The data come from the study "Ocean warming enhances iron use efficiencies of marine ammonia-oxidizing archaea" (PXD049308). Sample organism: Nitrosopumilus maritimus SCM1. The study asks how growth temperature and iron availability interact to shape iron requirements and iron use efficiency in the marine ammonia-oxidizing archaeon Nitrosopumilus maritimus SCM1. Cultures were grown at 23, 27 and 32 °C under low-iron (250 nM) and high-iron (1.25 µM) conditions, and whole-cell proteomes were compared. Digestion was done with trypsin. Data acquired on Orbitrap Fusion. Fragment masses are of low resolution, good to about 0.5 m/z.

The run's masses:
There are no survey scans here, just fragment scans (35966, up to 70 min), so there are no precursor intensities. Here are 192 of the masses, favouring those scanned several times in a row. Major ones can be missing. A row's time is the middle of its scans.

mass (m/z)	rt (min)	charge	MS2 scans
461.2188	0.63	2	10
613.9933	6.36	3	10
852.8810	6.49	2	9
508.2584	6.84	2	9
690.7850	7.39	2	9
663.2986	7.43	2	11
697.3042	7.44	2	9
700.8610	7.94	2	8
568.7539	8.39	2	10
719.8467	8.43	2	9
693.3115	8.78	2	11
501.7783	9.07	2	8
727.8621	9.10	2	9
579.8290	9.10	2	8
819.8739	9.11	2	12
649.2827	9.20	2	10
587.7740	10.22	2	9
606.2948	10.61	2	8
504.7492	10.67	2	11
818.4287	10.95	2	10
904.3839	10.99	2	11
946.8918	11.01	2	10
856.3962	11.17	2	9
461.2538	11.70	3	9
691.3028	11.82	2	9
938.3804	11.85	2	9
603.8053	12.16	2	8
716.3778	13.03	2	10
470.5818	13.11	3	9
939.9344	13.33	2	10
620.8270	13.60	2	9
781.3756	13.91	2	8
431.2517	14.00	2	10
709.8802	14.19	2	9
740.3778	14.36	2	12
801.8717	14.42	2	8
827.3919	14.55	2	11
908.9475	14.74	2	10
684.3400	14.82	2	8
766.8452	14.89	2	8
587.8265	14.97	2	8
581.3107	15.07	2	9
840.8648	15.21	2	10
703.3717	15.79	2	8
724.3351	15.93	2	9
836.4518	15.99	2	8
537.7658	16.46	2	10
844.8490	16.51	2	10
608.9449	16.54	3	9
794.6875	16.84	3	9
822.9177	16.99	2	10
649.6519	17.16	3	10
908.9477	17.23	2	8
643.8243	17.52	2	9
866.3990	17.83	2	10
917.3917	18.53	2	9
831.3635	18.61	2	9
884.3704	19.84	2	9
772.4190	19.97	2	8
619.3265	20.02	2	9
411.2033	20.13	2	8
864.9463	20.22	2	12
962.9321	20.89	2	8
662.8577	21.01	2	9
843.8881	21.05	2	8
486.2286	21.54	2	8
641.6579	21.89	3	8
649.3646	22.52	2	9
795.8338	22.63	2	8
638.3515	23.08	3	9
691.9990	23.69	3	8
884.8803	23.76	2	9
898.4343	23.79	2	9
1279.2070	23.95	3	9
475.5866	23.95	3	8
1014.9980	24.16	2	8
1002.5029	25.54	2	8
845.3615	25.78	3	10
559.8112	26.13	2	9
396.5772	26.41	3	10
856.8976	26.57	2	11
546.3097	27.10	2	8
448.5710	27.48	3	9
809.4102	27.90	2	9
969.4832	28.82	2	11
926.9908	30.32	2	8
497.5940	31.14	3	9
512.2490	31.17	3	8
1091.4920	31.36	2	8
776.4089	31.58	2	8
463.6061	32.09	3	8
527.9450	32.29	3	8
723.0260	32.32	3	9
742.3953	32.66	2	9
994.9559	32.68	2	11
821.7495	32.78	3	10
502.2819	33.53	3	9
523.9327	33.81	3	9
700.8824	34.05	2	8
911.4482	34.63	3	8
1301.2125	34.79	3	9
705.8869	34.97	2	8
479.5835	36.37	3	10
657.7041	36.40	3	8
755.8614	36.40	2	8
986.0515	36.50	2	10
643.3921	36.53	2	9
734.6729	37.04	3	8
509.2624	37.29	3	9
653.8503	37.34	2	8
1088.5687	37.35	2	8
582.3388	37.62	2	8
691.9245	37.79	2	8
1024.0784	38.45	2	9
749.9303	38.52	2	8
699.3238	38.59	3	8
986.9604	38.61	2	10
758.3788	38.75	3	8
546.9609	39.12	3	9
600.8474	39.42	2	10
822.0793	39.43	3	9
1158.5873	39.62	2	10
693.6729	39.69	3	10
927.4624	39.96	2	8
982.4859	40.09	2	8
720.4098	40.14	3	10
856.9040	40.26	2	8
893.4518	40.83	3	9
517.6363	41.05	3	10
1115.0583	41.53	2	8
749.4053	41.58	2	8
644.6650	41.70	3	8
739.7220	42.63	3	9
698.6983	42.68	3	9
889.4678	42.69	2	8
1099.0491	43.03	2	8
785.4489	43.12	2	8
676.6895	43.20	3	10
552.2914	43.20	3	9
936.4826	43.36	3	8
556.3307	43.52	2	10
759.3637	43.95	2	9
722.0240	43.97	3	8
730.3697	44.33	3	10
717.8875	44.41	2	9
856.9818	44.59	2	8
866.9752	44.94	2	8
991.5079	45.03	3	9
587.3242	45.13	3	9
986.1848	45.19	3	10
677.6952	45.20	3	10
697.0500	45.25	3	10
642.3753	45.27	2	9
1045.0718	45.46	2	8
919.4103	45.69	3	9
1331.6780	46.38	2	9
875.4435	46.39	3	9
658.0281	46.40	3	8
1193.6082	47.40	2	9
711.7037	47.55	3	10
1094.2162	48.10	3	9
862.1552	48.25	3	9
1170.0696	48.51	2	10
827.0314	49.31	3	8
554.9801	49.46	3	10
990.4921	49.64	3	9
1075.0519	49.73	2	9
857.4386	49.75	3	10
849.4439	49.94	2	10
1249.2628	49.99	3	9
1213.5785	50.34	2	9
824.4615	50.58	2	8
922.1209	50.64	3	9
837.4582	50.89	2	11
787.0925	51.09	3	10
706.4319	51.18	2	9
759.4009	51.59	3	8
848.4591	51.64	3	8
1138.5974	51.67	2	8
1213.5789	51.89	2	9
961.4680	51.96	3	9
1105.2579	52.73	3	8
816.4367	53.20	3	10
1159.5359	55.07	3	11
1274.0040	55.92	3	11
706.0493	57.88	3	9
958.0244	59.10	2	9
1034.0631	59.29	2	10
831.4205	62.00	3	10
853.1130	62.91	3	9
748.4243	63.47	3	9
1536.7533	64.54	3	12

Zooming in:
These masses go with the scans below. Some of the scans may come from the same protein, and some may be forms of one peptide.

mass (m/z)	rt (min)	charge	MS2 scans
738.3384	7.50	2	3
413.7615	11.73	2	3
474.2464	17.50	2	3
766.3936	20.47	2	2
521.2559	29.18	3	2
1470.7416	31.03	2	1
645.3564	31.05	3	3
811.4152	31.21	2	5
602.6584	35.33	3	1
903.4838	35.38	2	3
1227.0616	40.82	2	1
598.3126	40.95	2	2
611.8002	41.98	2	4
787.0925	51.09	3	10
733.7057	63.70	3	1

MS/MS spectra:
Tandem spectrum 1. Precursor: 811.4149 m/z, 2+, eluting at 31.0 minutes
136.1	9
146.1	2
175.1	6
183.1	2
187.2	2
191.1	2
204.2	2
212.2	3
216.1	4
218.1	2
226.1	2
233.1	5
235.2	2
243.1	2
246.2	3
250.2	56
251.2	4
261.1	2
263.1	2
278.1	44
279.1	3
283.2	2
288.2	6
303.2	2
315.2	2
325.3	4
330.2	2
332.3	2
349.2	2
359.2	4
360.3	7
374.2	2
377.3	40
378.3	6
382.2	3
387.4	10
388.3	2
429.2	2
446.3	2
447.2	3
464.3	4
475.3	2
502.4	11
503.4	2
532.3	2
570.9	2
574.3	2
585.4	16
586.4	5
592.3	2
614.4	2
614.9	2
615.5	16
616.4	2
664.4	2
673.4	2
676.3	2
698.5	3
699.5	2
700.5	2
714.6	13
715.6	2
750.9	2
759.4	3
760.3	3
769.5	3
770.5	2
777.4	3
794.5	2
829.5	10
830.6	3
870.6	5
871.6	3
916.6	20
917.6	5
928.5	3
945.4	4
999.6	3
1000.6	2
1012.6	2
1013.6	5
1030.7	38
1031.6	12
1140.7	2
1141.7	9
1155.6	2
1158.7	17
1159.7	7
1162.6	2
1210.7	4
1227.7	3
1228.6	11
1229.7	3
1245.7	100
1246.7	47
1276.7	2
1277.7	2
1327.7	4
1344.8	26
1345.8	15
Ion assignments: 175.1 = y1; 288.2 = y2; 387.4 = y3; 502.4 = y4; 615.5 = y5; 714.6 = y6; 829.5 = y7; 916.6 = y8; 1030.7 = y9; 1158.7 = y10; 1245.7 = y11; 1344.8 = y12; 278.1 = b2; 377.3 = b3; 464.3 = b4; 1013.6 = y9-NH3; 1140.7 = y10-H2O; 1141.7 = y10-NH3; 1227.7 = y11-H2O; 1228.6 = y11-NH3; 1327.7 = y12-NH3; 359.2 = b3-H2O; 360.3 = b3-NH3; 446.3 = b4-H2O; 447.2 = b4-NH3; 250.2 = a2; 136.1 = imm Y; 378.3 = b3 isotope; 388.3 = y3 isotope; 503.4 = y4 isotope; 616.4 = y5 isotope; 715.6 = y6 isotope; 830.6 = y7 isotope; 917.6 = y8 isotope; 1031.6 = y9 isotope; 1159.7 = y10 isotope; 1229.7 = y11-NH3 isotope; 1246.7 = y11 isotope; 1345.8 = y12 isotope
What it could be:
  NYVSQNSDVLDVIR (0.99)
Protein: Uncharacterized protein (Nmar_0067, A9A558)

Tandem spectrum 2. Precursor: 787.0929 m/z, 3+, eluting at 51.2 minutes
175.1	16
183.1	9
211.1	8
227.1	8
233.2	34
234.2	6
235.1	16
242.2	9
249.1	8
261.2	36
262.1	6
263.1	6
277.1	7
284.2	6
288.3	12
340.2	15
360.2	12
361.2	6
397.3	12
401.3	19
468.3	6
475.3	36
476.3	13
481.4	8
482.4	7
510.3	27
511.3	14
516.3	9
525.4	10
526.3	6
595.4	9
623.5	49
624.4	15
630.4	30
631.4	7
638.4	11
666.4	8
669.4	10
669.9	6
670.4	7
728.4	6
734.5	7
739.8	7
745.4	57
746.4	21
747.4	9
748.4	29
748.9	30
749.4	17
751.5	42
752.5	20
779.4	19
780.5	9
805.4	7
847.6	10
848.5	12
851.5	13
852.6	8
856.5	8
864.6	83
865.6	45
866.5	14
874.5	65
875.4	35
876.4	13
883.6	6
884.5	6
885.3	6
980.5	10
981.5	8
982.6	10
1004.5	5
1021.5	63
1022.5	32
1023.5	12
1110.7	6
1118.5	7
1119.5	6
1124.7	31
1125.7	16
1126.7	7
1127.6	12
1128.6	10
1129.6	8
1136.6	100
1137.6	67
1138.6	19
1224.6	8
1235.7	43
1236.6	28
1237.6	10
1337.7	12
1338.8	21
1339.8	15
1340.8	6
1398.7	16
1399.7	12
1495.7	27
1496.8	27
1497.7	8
Ion assignments: 175.1 = y1; 288.3 = y2; 401.3 = y3; 516.3 = y4; 630.4 = y5; 745.4 = y6; 874.5 = y7; 1021.5 = y8; 1136.6 = y9; 1235.7 = y10; 1398.7 = y11; 1495.7 = y12; 748.9 = y12^2; 242.2 = b2; 468.3 = b4; 638.4 = b6; 751.5 = b7; 864.6 = b8; 481.4 = b9^2; 1124.7 = b10; 1338.8 = b12; 669.9 = b12^2; 728.4 = y6-NH3; 1004.5 = y8-NH3; 1118.5 = y9-H2O; 847.6 = b8-NH3; 631.4 = y5 isotope; 746.4 = y6 isotope; 752.5 = b7 isotope; 875.4 = y7 isotope; 1022.5 = y8 isotope; 1125.7 = b10 isotope; 1137.6 = y9 isotope; 1236.6 = y10 isotope; 1339.8 = b12 isotope; 1399.7 = y11 isotope; 1496.8 = y12 isotope
What it could be:
  LKPEIGLIPYVDFEDNDILR (0.99)
Protein: Uncharacterized protein (Nmar_0067, A9A558)

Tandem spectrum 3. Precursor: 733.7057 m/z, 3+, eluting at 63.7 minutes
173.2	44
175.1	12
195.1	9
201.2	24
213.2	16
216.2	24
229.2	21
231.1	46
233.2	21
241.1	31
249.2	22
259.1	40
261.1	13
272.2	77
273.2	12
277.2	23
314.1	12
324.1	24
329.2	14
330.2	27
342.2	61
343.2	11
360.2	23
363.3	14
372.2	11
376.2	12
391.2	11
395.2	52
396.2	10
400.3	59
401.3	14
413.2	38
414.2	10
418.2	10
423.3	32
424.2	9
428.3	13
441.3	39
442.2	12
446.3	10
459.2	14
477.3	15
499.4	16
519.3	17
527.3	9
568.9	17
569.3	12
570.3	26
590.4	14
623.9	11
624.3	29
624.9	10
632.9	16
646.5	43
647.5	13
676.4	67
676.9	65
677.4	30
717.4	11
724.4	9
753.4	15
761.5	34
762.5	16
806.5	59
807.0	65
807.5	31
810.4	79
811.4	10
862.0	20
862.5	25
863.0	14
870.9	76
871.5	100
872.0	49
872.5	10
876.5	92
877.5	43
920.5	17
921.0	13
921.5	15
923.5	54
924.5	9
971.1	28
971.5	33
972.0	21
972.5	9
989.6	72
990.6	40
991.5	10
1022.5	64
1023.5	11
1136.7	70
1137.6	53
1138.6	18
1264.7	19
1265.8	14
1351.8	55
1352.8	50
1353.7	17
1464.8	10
Ion assignments: 175.1 = y1; 272.2 = y2; 400.3 = y3; 499.4 = y4; 646.5 = y5; 761.5 = y6; 876.5 = y7; 989.6 = y8; 1136.7 = y9; 568.9 = y9^2; 1264.7 = y10; 632.9 = y10^2; 1351.8 = y11; 676.4 = y11^2; 1464.8 = y12; 806.5 = y13^2; 870.9 = y14^2; 920.5 = y15^2; 971.1 = y16^2; 259.1 = b2; 360.2 = b3; 459.2 = b4; 241.1 = b2-H2O; 342.2 = b3-H2O; 441.3 = b4-H2O; 570.3 = b5-H2O; 717.4 = b6-H2O; 231.1 = a2; 401.3 = y3 isotope; 442.2 = b4-H2O isotope; 647.5 = y5 isotope; 762.5 = y6 isotope; 877.5 = y7 isotope; 990.6 = y8 isotope; 1137.6 = y9 isotope; 1265.8 = y10 isotope; 1352.8 = y11 isotope
What it could be:
  EETVEFLSQFIDDFVKPR (0.99)
Protein: Uncharacterized protein (Nmar_0067, A9A558)

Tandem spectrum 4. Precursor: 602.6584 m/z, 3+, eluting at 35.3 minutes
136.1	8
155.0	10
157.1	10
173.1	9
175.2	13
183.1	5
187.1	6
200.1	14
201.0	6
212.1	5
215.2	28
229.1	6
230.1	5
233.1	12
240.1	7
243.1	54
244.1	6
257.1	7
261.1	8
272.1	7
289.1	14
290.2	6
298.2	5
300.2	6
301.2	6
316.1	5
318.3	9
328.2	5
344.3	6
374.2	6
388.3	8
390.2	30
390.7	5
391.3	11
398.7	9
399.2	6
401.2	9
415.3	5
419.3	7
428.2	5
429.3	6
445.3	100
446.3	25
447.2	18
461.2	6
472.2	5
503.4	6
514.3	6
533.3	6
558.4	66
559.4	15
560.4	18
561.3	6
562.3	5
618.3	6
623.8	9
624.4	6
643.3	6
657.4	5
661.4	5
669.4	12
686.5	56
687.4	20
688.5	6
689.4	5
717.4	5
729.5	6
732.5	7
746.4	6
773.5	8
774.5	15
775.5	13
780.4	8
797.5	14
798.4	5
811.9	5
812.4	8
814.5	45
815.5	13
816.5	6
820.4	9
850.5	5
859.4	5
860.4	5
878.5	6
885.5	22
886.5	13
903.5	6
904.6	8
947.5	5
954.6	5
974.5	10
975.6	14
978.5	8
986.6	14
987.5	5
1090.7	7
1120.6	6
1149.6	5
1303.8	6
Ion assignments: 175.2 = y1; 289.1 = y2; 388.3 = y3; 445.3 = y4; 558.4 = y5; 686.5 = y6; 814.5 = y7; 885.5 = y8; 986.6 = y9; 1149.6 = y10; 623.8 = y11^2; 1303.8 = y12; 243.1 = b2; 390.2 = b3; 503.4 = b4; 560.4 = b5; 657.4 = b6; 820.4 = b7; 1120.6 = b10; 157.1 = y1-H2O; 428.2 = y4-NH3; 669.4 = y6-NH3; 797.5 = y7-NH3; 773.5 = y14-H2O^2; 903.5 = b8-H2O; 974.5 = b9-H2O; 215.2 = a2; 136.1 = imm Y; 446.3 = y4 isotope; 559.4 = y5 isotope; 561.3 = b5 isotope; 687.4 = y6 isotope; 798.4 = y7-NH3 isotope; 815.5 = y7 isotope; 886.5 = y8 isotope; 987.5 = y9 isotope
What it could be:
  IEFLGPYTAQQIGVNR (0.99)
Protein: Uncharacterized protein (Nmar_0067, A9A558)

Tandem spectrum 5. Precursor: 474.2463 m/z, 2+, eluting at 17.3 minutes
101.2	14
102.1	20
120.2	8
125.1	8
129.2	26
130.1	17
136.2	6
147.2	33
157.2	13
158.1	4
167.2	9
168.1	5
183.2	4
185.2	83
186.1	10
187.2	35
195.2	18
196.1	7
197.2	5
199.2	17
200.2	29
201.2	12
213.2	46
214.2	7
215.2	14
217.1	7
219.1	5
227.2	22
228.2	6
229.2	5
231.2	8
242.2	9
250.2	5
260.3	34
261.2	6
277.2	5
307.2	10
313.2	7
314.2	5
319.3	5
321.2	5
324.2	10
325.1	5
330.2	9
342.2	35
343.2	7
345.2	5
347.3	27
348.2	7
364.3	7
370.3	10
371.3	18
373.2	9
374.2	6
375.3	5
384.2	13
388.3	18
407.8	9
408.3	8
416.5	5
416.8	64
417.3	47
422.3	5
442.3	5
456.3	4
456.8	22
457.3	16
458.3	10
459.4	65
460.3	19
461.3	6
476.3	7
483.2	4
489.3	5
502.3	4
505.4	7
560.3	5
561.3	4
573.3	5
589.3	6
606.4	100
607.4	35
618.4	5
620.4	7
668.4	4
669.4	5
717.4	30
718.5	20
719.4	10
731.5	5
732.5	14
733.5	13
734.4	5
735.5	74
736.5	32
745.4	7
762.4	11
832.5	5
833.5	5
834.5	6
Ion assignments: 147.2 = y1; 260.3 = y2; 388.3 = y3; 459.4 = y4; 606.4 = y5; 735.5 = y6; 832.5 = y7; 416.8 = y7^2; 213.2 = b2; 342.2 = b3; 489.3 = b4; 560.3 = b5; 129.2 = y1-H2O; 242.2 = y2-H2O; 370.3 = y3-H2O; 371.3 = y3-NH3; 442.3 = y4-NH3; 589.3 = y5-NH3; 195.2 = b2-H2O; 324.2 = b3-H2O; 185.2 = a2; 120.2 = imm F; 460.3 = y4 isotope; 607.4 = y5 isotope; 736.5 = y6 isotope
What it could be:
  DPEFAQLK (0.99)
Protein: Uncharacterized protein (Nmar_0067, A9A558)

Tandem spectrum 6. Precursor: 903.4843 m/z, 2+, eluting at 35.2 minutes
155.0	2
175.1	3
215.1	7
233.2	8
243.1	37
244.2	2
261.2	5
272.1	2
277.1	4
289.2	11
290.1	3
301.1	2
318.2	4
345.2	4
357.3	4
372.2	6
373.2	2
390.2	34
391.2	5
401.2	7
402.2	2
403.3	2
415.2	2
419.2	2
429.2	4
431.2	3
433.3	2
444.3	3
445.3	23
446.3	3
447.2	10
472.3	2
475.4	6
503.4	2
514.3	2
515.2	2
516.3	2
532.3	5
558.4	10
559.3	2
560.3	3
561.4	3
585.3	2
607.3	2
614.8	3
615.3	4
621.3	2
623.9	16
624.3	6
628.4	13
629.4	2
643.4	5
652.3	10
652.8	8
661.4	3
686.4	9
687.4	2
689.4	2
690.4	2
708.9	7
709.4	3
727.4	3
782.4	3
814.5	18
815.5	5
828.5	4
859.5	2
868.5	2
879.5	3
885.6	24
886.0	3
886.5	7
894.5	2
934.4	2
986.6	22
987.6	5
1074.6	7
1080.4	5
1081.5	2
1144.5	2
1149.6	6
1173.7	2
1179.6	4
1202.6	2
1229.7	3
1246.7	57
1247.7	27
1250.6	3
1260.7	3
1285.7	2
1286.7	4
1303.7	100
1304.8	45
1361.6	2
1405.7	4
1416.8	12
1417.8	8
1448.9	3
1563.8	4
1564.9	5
The same neutral mass as scan 4, in a different charge state and at about the same time. Recurring here: that scan's y5, y6, y7, y8, y9, y10, y11^2 and y12.
Ion assignments: 175.1 = y1; 289.2 = y2; 445.3 = y4; 558.4 = y5; 686.4 = y6; 814.5 = y7; 885.6 = y8; 986.6 = y9; 1149.6 = y10; 1246.7 = y11; 623.9 = y11^2; 1303.7 = y12; 652.3 = y12^2; 1416.8 = y13; 708.9 = y13^2; 1563.8 = y14; 782.4 = y14^2; 243.1 = b2; 390.2 = b3; 503.4 = b4; 560.3 = b5; 272.1 = y2-NH3; 868.5 = y8-NH3; 1229.7 = y11-NH3; 1285.7 = y12-H2O; 1286.7 = y12-NH3; 372.2 = b3-H2O; 215.1 = a2; 475.4 = a4; 532.3 = a5; 894.5 = parent-H2O^2; 373.2 = b3-H2O isotope; 391.2 = b3 isotope; 446.3 = y4 isotope; 559.3 = y5 isotope; 687.4 = y6 isotope; 815.5 = y7 isotope; 987.6 = y9 isotope; 1247.7 = y11 isotope; 1304.8 = y12 isotope; 1417.8 = y13 isotope; 1564.9 = y14 isotope
What it could be:
  IEFLGPYTAQQIGVNR (0.99)
Protein: Uncharacterized protein (Nmar_0067, A9A558)

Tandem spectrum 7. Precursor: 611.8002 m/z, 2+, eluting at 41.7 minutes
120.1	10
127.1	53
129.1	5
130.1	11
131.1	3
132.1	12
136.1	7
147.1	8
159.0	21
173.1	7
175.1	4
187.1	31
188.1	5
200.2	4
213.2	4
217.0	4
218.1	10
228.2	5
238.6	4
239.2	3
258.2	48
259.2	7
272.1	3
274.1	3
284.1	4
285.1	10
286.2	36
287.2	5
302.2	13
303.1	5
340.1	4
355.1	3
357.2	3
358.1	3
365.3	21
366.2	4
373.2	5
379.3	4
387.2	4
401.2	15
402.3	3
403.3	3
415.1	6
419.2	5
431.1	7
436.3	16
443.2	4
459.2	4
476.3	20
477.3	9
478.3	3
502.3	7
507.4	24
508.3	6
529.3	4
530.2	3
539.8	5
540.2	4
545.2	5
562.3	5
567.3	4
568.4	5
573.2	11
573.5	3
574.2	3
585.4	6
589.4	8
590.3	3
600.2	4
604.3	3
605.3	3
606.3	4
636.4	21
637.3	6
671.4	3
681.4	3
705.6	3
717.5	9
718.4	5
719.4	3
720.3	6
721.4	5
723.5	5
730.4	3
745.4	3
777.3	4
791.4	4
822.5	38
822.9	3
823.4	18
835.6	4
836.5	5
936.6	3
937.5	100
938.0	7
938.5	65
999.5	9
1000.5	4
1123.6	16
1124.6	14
Ion assignments: 147.1 = y1; 218.1 = y2; 365.3 = y3; 436.3 = y4; 507.4 = y5; 636.4 = y6; 822.5 = y7; 937.5 = y8; 1123.6 = y9; 286.2 = b2; 401.2 = b3; 130.1 = y1-NH3; 200.2 = y2-H2O; 419.2 = y4-NH3; 258.2 = a2; 373.2 = a3; 120.1 = imm F; 159.0 = imm W; 366.2 = y3 isotope; 402.3 = b3 isotope; 508.3 = y5 isotope; 637.3 = y6 isotope; 1124.6 = y9 isotope
What it could be:
  VWDWEAAFAK (0.99)
Protein: Uncharacterized protein (Nmar_0067, A9A558)

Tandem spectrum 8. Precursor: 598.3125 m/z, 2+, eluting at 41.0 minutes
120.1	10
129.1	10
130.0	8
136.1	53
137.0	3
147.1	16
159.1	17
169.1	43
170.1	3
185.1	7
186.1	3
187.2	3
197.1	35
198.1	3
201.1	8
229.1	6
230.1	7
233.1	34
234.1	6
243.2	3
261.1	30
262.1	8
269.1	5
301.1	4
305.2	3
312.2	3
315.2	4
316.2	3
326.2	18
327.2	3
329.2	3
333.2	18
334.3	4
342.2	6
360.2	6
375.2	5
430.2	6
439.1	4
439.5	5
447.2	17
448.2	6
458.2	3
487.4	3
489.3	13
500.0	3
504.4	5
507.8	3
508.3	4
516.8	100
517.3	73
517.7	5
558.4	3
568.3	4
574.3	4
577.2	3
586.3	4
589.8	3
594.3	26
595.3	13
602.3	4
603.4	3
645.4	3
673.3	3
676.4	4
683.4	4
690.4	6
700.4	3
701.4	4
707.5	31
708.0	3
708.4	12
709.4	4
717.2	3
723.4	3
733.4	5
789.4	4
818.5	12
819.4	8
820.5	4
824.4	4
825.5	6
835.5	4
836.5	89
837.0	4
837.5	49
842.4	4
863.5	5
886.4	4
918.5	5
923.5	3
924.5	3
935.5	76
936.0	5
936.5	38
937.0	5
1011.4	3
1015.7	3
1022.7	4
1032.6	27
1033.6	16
Ion assignments: 147.1 = y1; 333.2 = y2; 447.2 = y3; 594.3 = y4; 707.5 = y5; 836.5 = y6; 935.5 = y7; 1032.6 = y8; 516.8 = y8^2; 261.1 = b2; 360.2 = b3; 489.3 = b4; 602.3 = b5; 863.5 = b7; 129.1 = y1-H2O; 315.2 = y2-H2O; 430.2 = y3-NH3; 690.4 = y5-NH3; 818.5 = y6-H2O; 918.5 = y7-NH3; 243.2 = b2-H2O; 342.2 = b3-H2O; 233.1 = a2; 835.5 = a7; 120.1 = imm F; 159.1 = imm W; 448.2 = y3 isotope; 595.3 = y4 isotope; 1033.6 = y8 isotope
What it could be:
  YPVELFNWK (0.99)
Protein: Uncharacterized protein (Nmar_0067, A9A558)

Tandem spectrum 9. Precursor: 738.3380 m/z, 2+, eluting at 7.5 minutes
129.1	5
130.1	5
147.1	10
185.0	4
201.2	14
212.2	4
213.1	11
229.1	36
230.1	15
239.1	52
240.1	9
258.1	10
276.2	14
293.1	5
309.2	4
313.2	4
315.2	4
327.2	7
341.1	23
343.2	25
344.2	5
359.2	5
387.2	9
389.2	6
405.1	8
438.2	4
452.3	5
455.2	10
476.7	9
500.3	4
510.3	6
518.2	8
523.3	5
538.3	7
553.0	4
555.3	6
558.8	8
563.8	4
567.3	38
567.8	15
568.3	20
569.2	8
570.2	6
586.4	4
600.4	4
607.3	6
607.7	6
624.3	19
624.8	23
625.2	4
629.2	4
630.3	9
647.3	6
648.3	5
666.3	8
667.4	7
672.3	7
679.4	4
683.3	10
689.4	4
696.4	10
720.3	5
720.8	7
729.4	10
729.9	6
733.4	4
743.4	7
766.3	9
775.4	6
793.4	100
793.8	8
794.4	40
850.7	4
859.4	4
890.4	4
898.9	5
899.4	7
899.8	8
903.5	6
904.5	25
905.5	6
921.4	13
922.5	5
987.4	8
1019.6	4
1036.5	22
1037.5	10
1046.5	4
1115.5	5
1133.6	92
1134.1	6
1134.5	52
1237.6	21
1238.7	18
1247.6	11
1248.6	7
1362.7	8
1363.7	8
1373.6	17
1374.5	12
Ion assignments: 147.1 = y1; 276.2 = y2; 405.1 = y3; 568.3 = y4; 696.4 = y5; 793.4 = y6; 921.4 = y7; 1036.5 = y8; 1133.6 = y9; 567.3 = y9^2; 1247.6 = y10; 624.3 = y10^2; 1362.7 = y11; 229.1 = b2; 343.2 = b3; 555.3 = b5; 683.3 = b6; 129.1 = y1-H2O; 130.1 = y1-NH3; 258.1 = y2-H2O; 387.2 = y3-H2O; 679.4 = y5-NH3; 775.4 = y6-H2O; 903.5 = y7-H2O; 904.5 = y7-NH3; 1115.5 = y9-H2O; 538.3 = b5-NH3; 666.3 = b6-NH3; 890.4 = b8-H2O; 201.2 = a2; 315.2 = a3; 729.4 = parent-H2O^2; 569.2 = y4 isotope; 905.5 = y7-NH3 isotope; 922.5 = y7 isotope; 1037.5 = y8 isotope; 1248.6 = y10 isotope; 1363.7 = y11 isotope
What it could be:
  IDNPDQPQYEEK (0.99)
Protein: Uncharacterized protein (Nmar_0745, A9A4F2)

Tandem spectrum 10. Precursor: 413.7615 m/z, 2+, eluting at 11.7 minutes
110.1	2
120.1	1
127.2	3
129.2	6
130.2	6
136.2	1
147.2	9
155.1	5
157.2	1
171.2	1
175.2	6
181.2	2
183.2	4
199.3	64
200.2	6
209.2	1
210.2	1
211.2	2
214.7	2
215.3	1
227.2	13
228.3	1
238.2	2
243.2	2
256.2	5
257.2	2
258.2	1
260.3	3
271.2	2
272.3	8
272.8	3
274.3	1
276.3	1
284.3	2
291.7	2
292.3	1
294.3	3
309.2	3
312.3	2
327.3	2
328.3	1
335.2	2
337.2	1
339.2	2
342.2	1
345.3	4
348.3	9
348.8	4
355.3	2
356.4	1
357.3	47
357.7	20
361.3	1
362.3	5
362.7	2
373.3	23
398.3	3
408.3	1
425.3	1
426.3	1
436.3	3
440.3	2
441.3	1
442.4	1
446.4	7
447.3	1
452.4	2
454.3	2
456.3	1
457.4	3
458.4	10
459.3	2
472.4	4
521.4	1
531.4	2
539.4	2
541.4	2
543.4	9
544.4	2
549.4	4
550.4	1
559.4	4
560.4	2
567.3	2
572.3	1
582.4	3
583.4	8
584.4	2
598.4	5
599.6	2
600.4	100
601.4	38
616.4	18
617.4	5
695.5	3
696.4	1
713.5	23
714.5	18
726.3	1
Ion assignments: 175.2 = y1; 345.3 = y3; 446.4 = y4; 543.4 = y5; 272.3 = y5^2; 600.4 = y6; 713.5 = y7; 357.3 = y7^2; 227.2 = b2; 582.4 = y6-H2O; 583.4 = y6-NH3; 695.5 = y7-H2O; 348.3 = y7-H2O^2; 199.3 = a2; 447.3 = y4 isotope; 544.4 = y5 isotope; 584.4 = y6-NH3 isotope; 601.4 = y6 isotope; 696.4 = y7-H2O isotope
What it could be:
  LIGPTAVR (0.99)
Protein: Uncharacterized protein (Nmar_0067, A9A558)

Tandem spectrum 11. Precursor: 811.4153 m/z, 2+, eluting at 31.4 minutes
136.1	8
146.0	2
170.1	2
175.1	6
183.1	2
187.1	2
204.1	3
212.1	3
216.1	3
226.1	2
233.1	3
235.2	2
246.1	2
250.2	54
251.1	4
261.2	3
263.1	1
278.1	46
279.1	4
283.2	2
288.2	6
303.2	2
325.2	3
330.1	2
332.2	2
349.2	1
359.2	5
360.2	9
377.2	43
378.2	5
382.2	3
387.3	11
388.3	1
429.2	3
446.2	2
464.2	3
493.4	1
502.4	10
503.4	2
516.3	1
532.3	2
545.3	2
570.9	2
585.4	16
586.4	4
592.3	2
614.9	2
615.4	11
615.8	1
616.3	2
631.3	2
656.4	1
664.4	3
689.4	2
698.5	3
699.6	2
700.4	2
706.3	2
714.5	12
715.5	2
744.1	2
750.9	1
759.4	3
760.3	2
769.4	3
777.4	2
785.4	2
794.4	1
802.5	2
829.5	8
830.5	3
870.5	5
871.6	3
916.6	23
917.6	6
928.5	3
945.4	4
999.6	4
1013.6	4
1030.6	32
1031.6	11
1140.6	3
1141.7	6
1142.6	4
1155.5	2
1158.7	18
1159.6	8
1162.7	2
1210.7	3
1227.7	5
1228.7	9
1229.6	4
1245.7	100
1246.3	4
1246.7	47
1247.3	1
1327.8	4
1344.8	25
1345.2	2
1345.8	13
The same precursor as scan 1 and at about the same time. The peaks in common include scan 1's y5, y6, y7, y8, y9, y10, y11 and y12.
Ion assignments: 175.1 = y1; 288.2 = y2; 387.3 = y3; 502.4 = y4; 615.4 = y5; 714.5 = y6; 829.5 = y7; 916.6 = y8; 1030.6 = y9; 1158.7 = y10; 1245.7 = y11; 1344.8 = y12; 278.1 = b2; 377.2 = b3; 464.2 = b4; 592.3 = b5; 1013.6 = y9-NH3; 1140.6 = y10-H2O; 1141.7 = y10-NH3; 1227.7 = y11-H2O; 1228.7 = y11-NH3; 1327.8 = y12-NH3; 261.2 = b2-NH3; 359.2 = b3-H2O; 360.2 = b3-NH3; 250.2 = a2; 802.5 = parent-H2O^2; 136.1 = imm Y; 378.2 = b3 isotope; 388.3 = y3 isotope; 503.4 = y4 isotope; 715.5 = y6 isotope; 830.5 = y7 isotope; 917.6 = y8 isotope; 1031.6 = y9 isotope; 1142.6 = y10-NH3 isotope; 1159.6 = y10 isotope; 1229.6 = y11-NH3 isotope
What it could be:
  NYVSQNSDVLDVIR (0.99)
Protein: Uncharacterized protein (Nmar_0067, A9A558)

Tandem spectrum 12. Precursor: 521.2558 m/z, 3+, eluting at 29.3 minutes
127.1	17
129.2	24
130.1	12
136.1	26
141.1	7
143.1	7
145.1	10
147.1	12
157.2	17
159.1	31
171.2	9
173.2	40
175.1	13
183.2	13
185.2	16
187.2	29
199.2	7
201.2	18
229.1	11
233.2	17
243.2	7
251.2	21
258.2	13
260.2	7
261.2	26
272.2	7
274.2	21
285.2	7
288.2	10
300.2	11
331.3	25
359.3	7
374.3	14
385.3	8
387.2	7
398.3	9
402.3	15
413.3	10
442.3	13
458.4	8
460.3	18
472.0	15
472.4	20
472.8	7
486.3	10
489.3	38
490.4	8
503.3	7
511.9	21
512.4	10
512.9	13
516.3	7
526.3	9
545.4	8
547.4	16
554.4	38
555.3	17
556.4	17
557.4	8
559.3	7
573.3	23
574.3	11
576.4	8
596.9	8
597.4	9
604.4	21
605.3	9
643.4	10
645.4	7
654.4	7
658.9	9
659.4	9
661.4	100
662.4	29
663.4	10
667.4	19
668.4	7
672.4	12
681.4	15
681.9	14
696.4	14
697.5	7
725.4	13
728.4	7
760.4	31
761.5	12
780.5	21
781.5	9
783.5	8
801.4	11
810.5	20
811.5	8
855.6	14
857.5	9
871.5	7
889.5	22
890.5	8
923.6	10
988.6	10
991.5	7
Ion assignments: 147.1 = y1; 413.3 = y3; 526.3 = y4; 696.4 = y6; 810.5 = y7; 923.6 = y8; 556.4 = y10^2; 173.2 = b2; 288.2 = b3; 258.2 = y2-H2O; 145.1 = a2; 136.1 = imm Y; 697.5 = y6 isotope; 811.5 = y7 isotope
What it could be:
  GDDYSTLNGLLHEK (0.90)
  DASGEIVEVGDSAGVR via the M+1 peak (0.05)
Protein: CBS domain containing protein (Nmar_1007, A9A3H1)

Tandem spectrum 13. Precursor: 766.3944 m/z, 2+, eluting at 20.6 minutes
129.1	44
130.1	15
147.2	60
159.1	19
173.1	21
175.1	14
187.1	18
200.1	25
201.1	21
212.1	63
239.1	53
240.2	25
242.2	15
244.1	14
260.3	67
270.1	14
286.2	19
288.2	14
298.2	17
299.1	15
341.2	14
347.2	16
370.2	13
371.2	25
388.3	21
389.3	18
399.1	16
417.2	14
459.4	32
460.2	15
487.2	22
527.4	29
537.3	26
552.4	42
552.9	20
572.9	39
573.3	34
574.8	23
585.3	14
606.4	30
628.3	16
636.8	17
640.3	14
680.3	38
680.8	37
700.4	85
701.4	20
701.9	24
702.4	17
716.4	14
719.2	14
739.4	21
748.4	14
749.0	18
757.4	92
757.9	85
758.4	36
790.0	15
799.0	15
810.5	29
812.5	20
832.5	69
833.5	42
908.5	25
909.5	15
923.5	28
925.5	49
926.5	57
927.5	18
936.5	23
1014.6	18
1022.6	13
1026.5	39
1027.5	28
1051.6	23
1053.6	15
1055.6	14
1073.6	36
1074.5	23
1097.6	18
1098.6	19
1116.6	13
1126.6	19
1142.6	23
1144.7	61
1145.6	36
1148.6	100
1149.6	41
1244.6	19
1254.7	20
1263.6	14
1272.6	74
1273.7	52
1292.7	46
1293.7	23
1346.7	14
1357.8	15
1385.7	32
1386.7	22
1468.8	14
Against scan 5, the neutral mass is about 584.30 Da heavier. The peaks in common include scan 5's y1, y2, y3, y4, y5 and y7. Shifted by that mass: scan 5's b3 to 926.5 (b8 here), b4 to 1073.6 (b9 here), b5 to 1144.7 (b10 here).
Ion assignments: 147.2 = y1; 260.3 = y2; 388.3 = y3; 459.4 = y4; 606.4 = y5; 832.5 = y7; 552.4 = y9^2; 701.9 = y12^2; 201.1 = b2; 585.3 = b5; 700.4 = b6; 926.5 = b8; 1073.6 = b9; 1144.7 = b10; 572.9 = b10^2; 1272.6 = b11; 1385.7 = b12; 129.1 = y1-H2O; 242.2 = y2-H2O; 370.2 = y3-H2O; 371.2 = y3-NH3; 908.5 = b8-H2O; 1055.6 = b9-H2O; 1126.6 = b10-H2O; 1254.7 = b11-H2O; 173.1 = a2; 286.2 = a3; 1116.6 = a10; 1244.6 = a11; 1357.8 = a12; 757.4 = parent-H2O^2; 701.4 = b6 isotope; 833.5 = y7 isotope; 927.5 = b8 isotope; 1074.5 = b9 isotope; 1145.6 = b10 isotope; 1273.7 = b11 isotope; 1386.7 = b12 isotope
What it could be:
  EALDRDPEFAQLK (0.99)
Protein: Uncharacterized protein (Nmar_0067, A9A558)

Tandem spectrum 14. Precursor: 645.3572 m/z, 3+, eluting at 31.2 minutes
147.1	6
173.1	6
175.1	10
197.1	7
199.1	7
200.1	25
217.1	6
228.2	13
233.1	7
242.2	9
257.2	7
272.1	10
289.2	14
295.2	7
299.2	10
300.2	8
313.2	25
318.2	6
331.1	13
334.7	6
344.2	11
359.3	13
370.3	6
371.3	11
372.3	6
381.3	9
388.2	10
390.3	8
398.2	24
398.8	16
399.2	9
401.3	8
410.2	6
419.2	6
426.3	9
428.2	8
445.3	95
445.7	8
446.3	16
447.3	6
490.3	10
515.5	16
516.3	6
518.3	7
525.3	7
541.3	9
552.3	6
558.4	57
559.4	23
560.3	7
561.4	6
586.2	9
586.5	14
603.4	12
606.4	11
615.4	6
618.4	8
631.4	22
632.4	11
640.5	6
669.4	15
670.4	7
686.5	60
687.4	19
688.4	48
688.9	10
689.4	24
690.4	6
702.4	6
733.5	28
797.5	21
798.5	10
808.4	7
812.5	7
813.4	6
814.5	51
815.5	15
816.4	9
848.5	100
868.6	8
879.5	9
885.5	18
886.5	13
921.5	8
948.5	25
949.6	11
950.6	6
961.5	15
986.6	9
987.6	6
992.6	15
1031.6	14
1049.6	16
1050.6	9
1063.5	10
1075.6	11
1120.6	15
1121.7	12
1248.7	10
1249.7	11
Against scan 6, the neutral mass is about 128.10 Da heavier. Shared peaks include that scan's y1, y2, y4, y5, y6, y7, y8 and y9. Moved by the same mass: that scan's b2 to 371.3 (b3 here), b3 to 518.3 (b4 here), b4 to 631.4 (b5 here), b5 to 688.4 (b6 here).
Ion assignments: 175.1 = y1; 289.2 = y2; 388.2 = y3; 445.3 = y4; 558.4 = y5; 686.5 = y6; 814.5 = y7; 885.5 = y8; 986.6 = y9; 242.2 = b2; 371.3 = b3; 518.3 = b4; 631.4 = b5; 688.4 = b6; 948.5 = b8; 1049.6 = b9; 525.3 = b9^2; 1120.6 = b10; 1248.7 = b11; 688.9 = b12^2; 370.3 = y3-H2O; 428.2 = y4-NH3; 669.4 = y6-NH3; 797.5 = y7-NH3; 1031.6 = b9-H2O; 559.4 = y5 isotope; 632.4 = b5 isotope; 687.4 = y6 isotope; 798.5 = y7-NH3 isotope; 815.5 = y7 isotope; 886.5 = y8 isotope; 949.6 = b8 isotope; 987.6 = y9 isotope; 1050.6 = b9 isotope; 1121.7 = b10 isotope
What it could be:
  KIEFLGPYTAQQIGVNR (0.99)
Protein: Uncharacterized protein (Nmar_0067, A9A558)

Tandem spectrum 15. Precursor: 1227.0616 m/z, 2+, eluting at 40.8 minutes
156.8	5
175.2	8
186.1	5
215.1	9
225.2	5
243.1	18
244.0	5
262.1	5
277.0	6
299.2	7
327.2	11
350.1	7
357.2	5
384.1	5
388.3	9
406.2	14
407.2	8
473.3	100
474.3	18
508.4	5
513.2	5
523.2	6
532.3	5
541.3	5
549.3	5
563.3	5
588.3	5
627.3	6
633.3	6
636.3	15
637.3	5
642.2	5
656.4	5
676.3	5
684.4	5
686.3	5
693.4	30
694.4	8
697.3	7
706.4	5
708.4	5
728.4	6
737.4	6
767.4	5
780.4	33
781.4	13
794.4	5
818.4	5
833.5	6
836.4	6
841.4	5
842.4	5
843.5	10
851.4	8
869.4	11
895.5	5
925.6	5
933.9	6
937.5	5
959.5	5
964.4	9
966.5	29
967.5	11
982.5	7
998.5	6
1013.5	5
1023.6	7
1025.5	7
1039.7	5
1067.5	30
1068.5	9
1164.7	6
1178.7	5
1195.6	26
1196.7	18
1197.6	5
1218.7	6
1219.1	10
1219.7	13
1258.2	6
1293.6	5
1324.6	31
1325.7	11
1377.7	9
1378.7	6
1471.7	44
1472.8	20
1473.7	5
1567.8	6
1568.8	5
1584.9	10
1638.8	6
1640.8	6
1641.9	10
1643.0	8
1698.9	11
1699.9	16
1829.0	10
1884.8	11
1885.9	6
Ion assignments: 175.2 = y1; 262.1 = y2; 473.3 = y4; 636.3 = y5; 693.4 = y6; 780.4 = y7; 966.5 = y8; 1067.5 = y9; 1195.6 = y10; 1324.6 = y11; 1471.7 = y12; 1584.9 = y13; 1641.9 = y14; 1698.9 = y15; 1884.8 = y17; 243.1 = b2; 406.2 = b3; 869.4 = b8; 982.5 = b9; 676.3 = y6-NH3; 1567.8 = y13-NH3; 225.2 = b2-H2O; 388.3 = b3-H2O; 737.4 = b6-H2O; 794.4 = b7-H2O; 851.4 = b8-H2O; 964.4 = b9-H2O; 215.1 = a2; 541.3 = a4; 841.4 = a8; 474.3 = y4 isotope; 637.3 = y5 isotope; 694.4 = y6 isotope; 781.4 = y7 isotope; 967.5 = y8 isotope; 1068.5 = y9 isotope; 1196.7 = y10 isotope; 1325.7 = y11 isotope; 1472.8 = y12 isotope; 1568.8 = y13-NH3 isotope; 1643.0 = y14 isotope; 1885.9 = y17 isotope
What it could be:
  EIYYGEGGLFEQTWSGYPNSR (0.99)
Protein: Uncharacterized protein (Nmar_0067, A9A558)

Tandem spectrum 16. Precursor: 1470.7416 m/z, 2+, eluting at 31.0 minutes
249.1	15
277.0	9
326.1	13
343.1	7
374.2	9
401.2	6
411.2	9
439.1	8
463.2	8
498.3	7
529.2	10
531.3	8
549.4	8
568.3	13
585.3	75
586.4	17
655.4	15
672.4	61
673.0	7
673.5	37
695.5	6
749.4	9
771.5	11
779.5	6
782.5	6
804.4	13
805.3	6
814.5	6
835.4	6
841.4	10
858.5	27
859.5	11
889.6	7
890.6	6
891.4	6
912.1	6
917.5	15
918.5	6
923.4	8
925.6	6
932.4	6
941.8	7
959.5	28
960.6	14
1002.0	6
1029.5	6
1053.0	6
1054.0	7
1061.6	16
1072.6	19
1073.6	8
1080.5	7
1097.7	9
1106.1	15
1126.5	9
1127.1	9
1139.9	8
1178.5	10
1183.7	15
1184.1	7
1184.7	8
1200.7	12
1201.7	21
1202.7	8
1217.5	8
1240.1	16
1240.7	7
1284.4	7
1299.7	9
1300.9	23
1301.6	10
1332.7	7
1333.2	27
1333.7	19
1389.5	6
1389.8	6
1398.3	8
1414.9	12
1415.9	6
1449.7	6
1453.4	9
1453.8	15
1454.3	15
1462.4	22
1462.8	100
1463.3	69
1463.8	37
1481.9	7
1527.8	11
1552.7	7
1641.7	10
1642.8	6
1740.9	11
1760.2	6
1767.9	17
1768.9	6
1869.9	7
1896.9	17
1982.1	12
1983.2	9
Ion assignments: 374.2 = y3; 585.3 = y5; 672.4 = y6; 771.5 = y7; 858.5 = y8; 959.5 = y9; 1072.6 = y10; 1200.7 = y11; 1299.7 = y12; 1414.9 = y13; 1240.1 = y22^2; 277.0 = b2; 463.2 = b4; 804.4 = b7; 917.5 = b8; 1389.8 = b12; 1641.7 = b14; 1740.9 = b15; 1982.1 = b17; 568.3 = y5-NH3; 655.4 = y6-NH3; 841.4 = y8-NH3; 1183.7 = y11-NH3; 249.1 = a2; 889.6 = a8; 586.4 = y5 isotope; 805.3 = b7 isotope; 859.5 = y8 isotope; 918.5 = b8 isotope; 960.6 = y9 isotope; 1073.6 = y10 isotope; 1415.9 = y13 isotope; 1642.8 = b14 isotope; 1983.2 = b17 isotope
What it could be:
  YLGELNNIQENTHDVQLTSVSPNNIK (0.99)
Protein: Uncharacterized protein (Nmar_0067, A9A558)

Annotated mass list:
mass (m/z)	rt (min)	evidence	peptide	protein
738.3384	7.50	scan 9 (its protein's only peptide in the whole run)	IDNPDQPQYEEK	Uncharacterized protein (A9A4F2) (rests on one peptide)
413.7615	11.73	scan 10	LIGPTAVR	Uncharacterized protein (A9A558)
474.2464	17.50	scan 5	DPEFAQLK	Uncharacterized protein (A9A558)
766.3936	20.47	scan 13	EALDRDPEFAQLK	Uncharacterized protein (A9A558)
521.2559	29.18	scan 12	GDDYSTLNGLLHEK	CBS domain containing protein (A9A3H1)
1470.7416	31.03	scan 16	YLGELNNIQENTHDVQLTSVSPNNIK	Uncharacterized protein (A9A558)
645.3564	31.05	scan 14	KIEFLGPYTAQQIGVNR	Uncharacterized protein (A9A558)
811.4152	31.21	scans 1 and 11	NYVSQNSDVLDVIR	Uncharacterized protein (A9A558)
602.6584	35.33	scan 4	IEFLGPYTAQQIGVNR	Uncharacterized protein (A9A558)
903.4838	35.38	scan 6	IEFLGPYTAQQIGVNR	Uncharacterized protein (A9A558)
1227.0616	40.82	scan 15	EIYYGEGGLFEQTWSGYPNSR	Uncharacterized protein (A9A558)
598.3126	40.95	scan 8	YPVELFNWK	Uncharacterized protein (A9A558)
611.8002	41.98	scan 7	VWDWEAAFAK	Uncharacterized protein (A9A558)
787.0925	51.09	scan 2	LKPEIGLIPYVDFEDNDILR	Uncharacterized protein (A9A558)
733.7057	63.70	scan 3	EETVEFLSQFIDDFVKPR	Uncharacterized protein (A9A558)

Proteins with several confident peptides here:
- Scans 1, 2, 3, 4, 5, 6, 7, 8, 10, 11, 13, 14, 15 and 16: 12 peptides of Uncharacterized protein (Nmar_0067, A9A558). These scans cover residues 328-414, 474-494, 648-656, 746-766 and 900-917 of its 953 residues.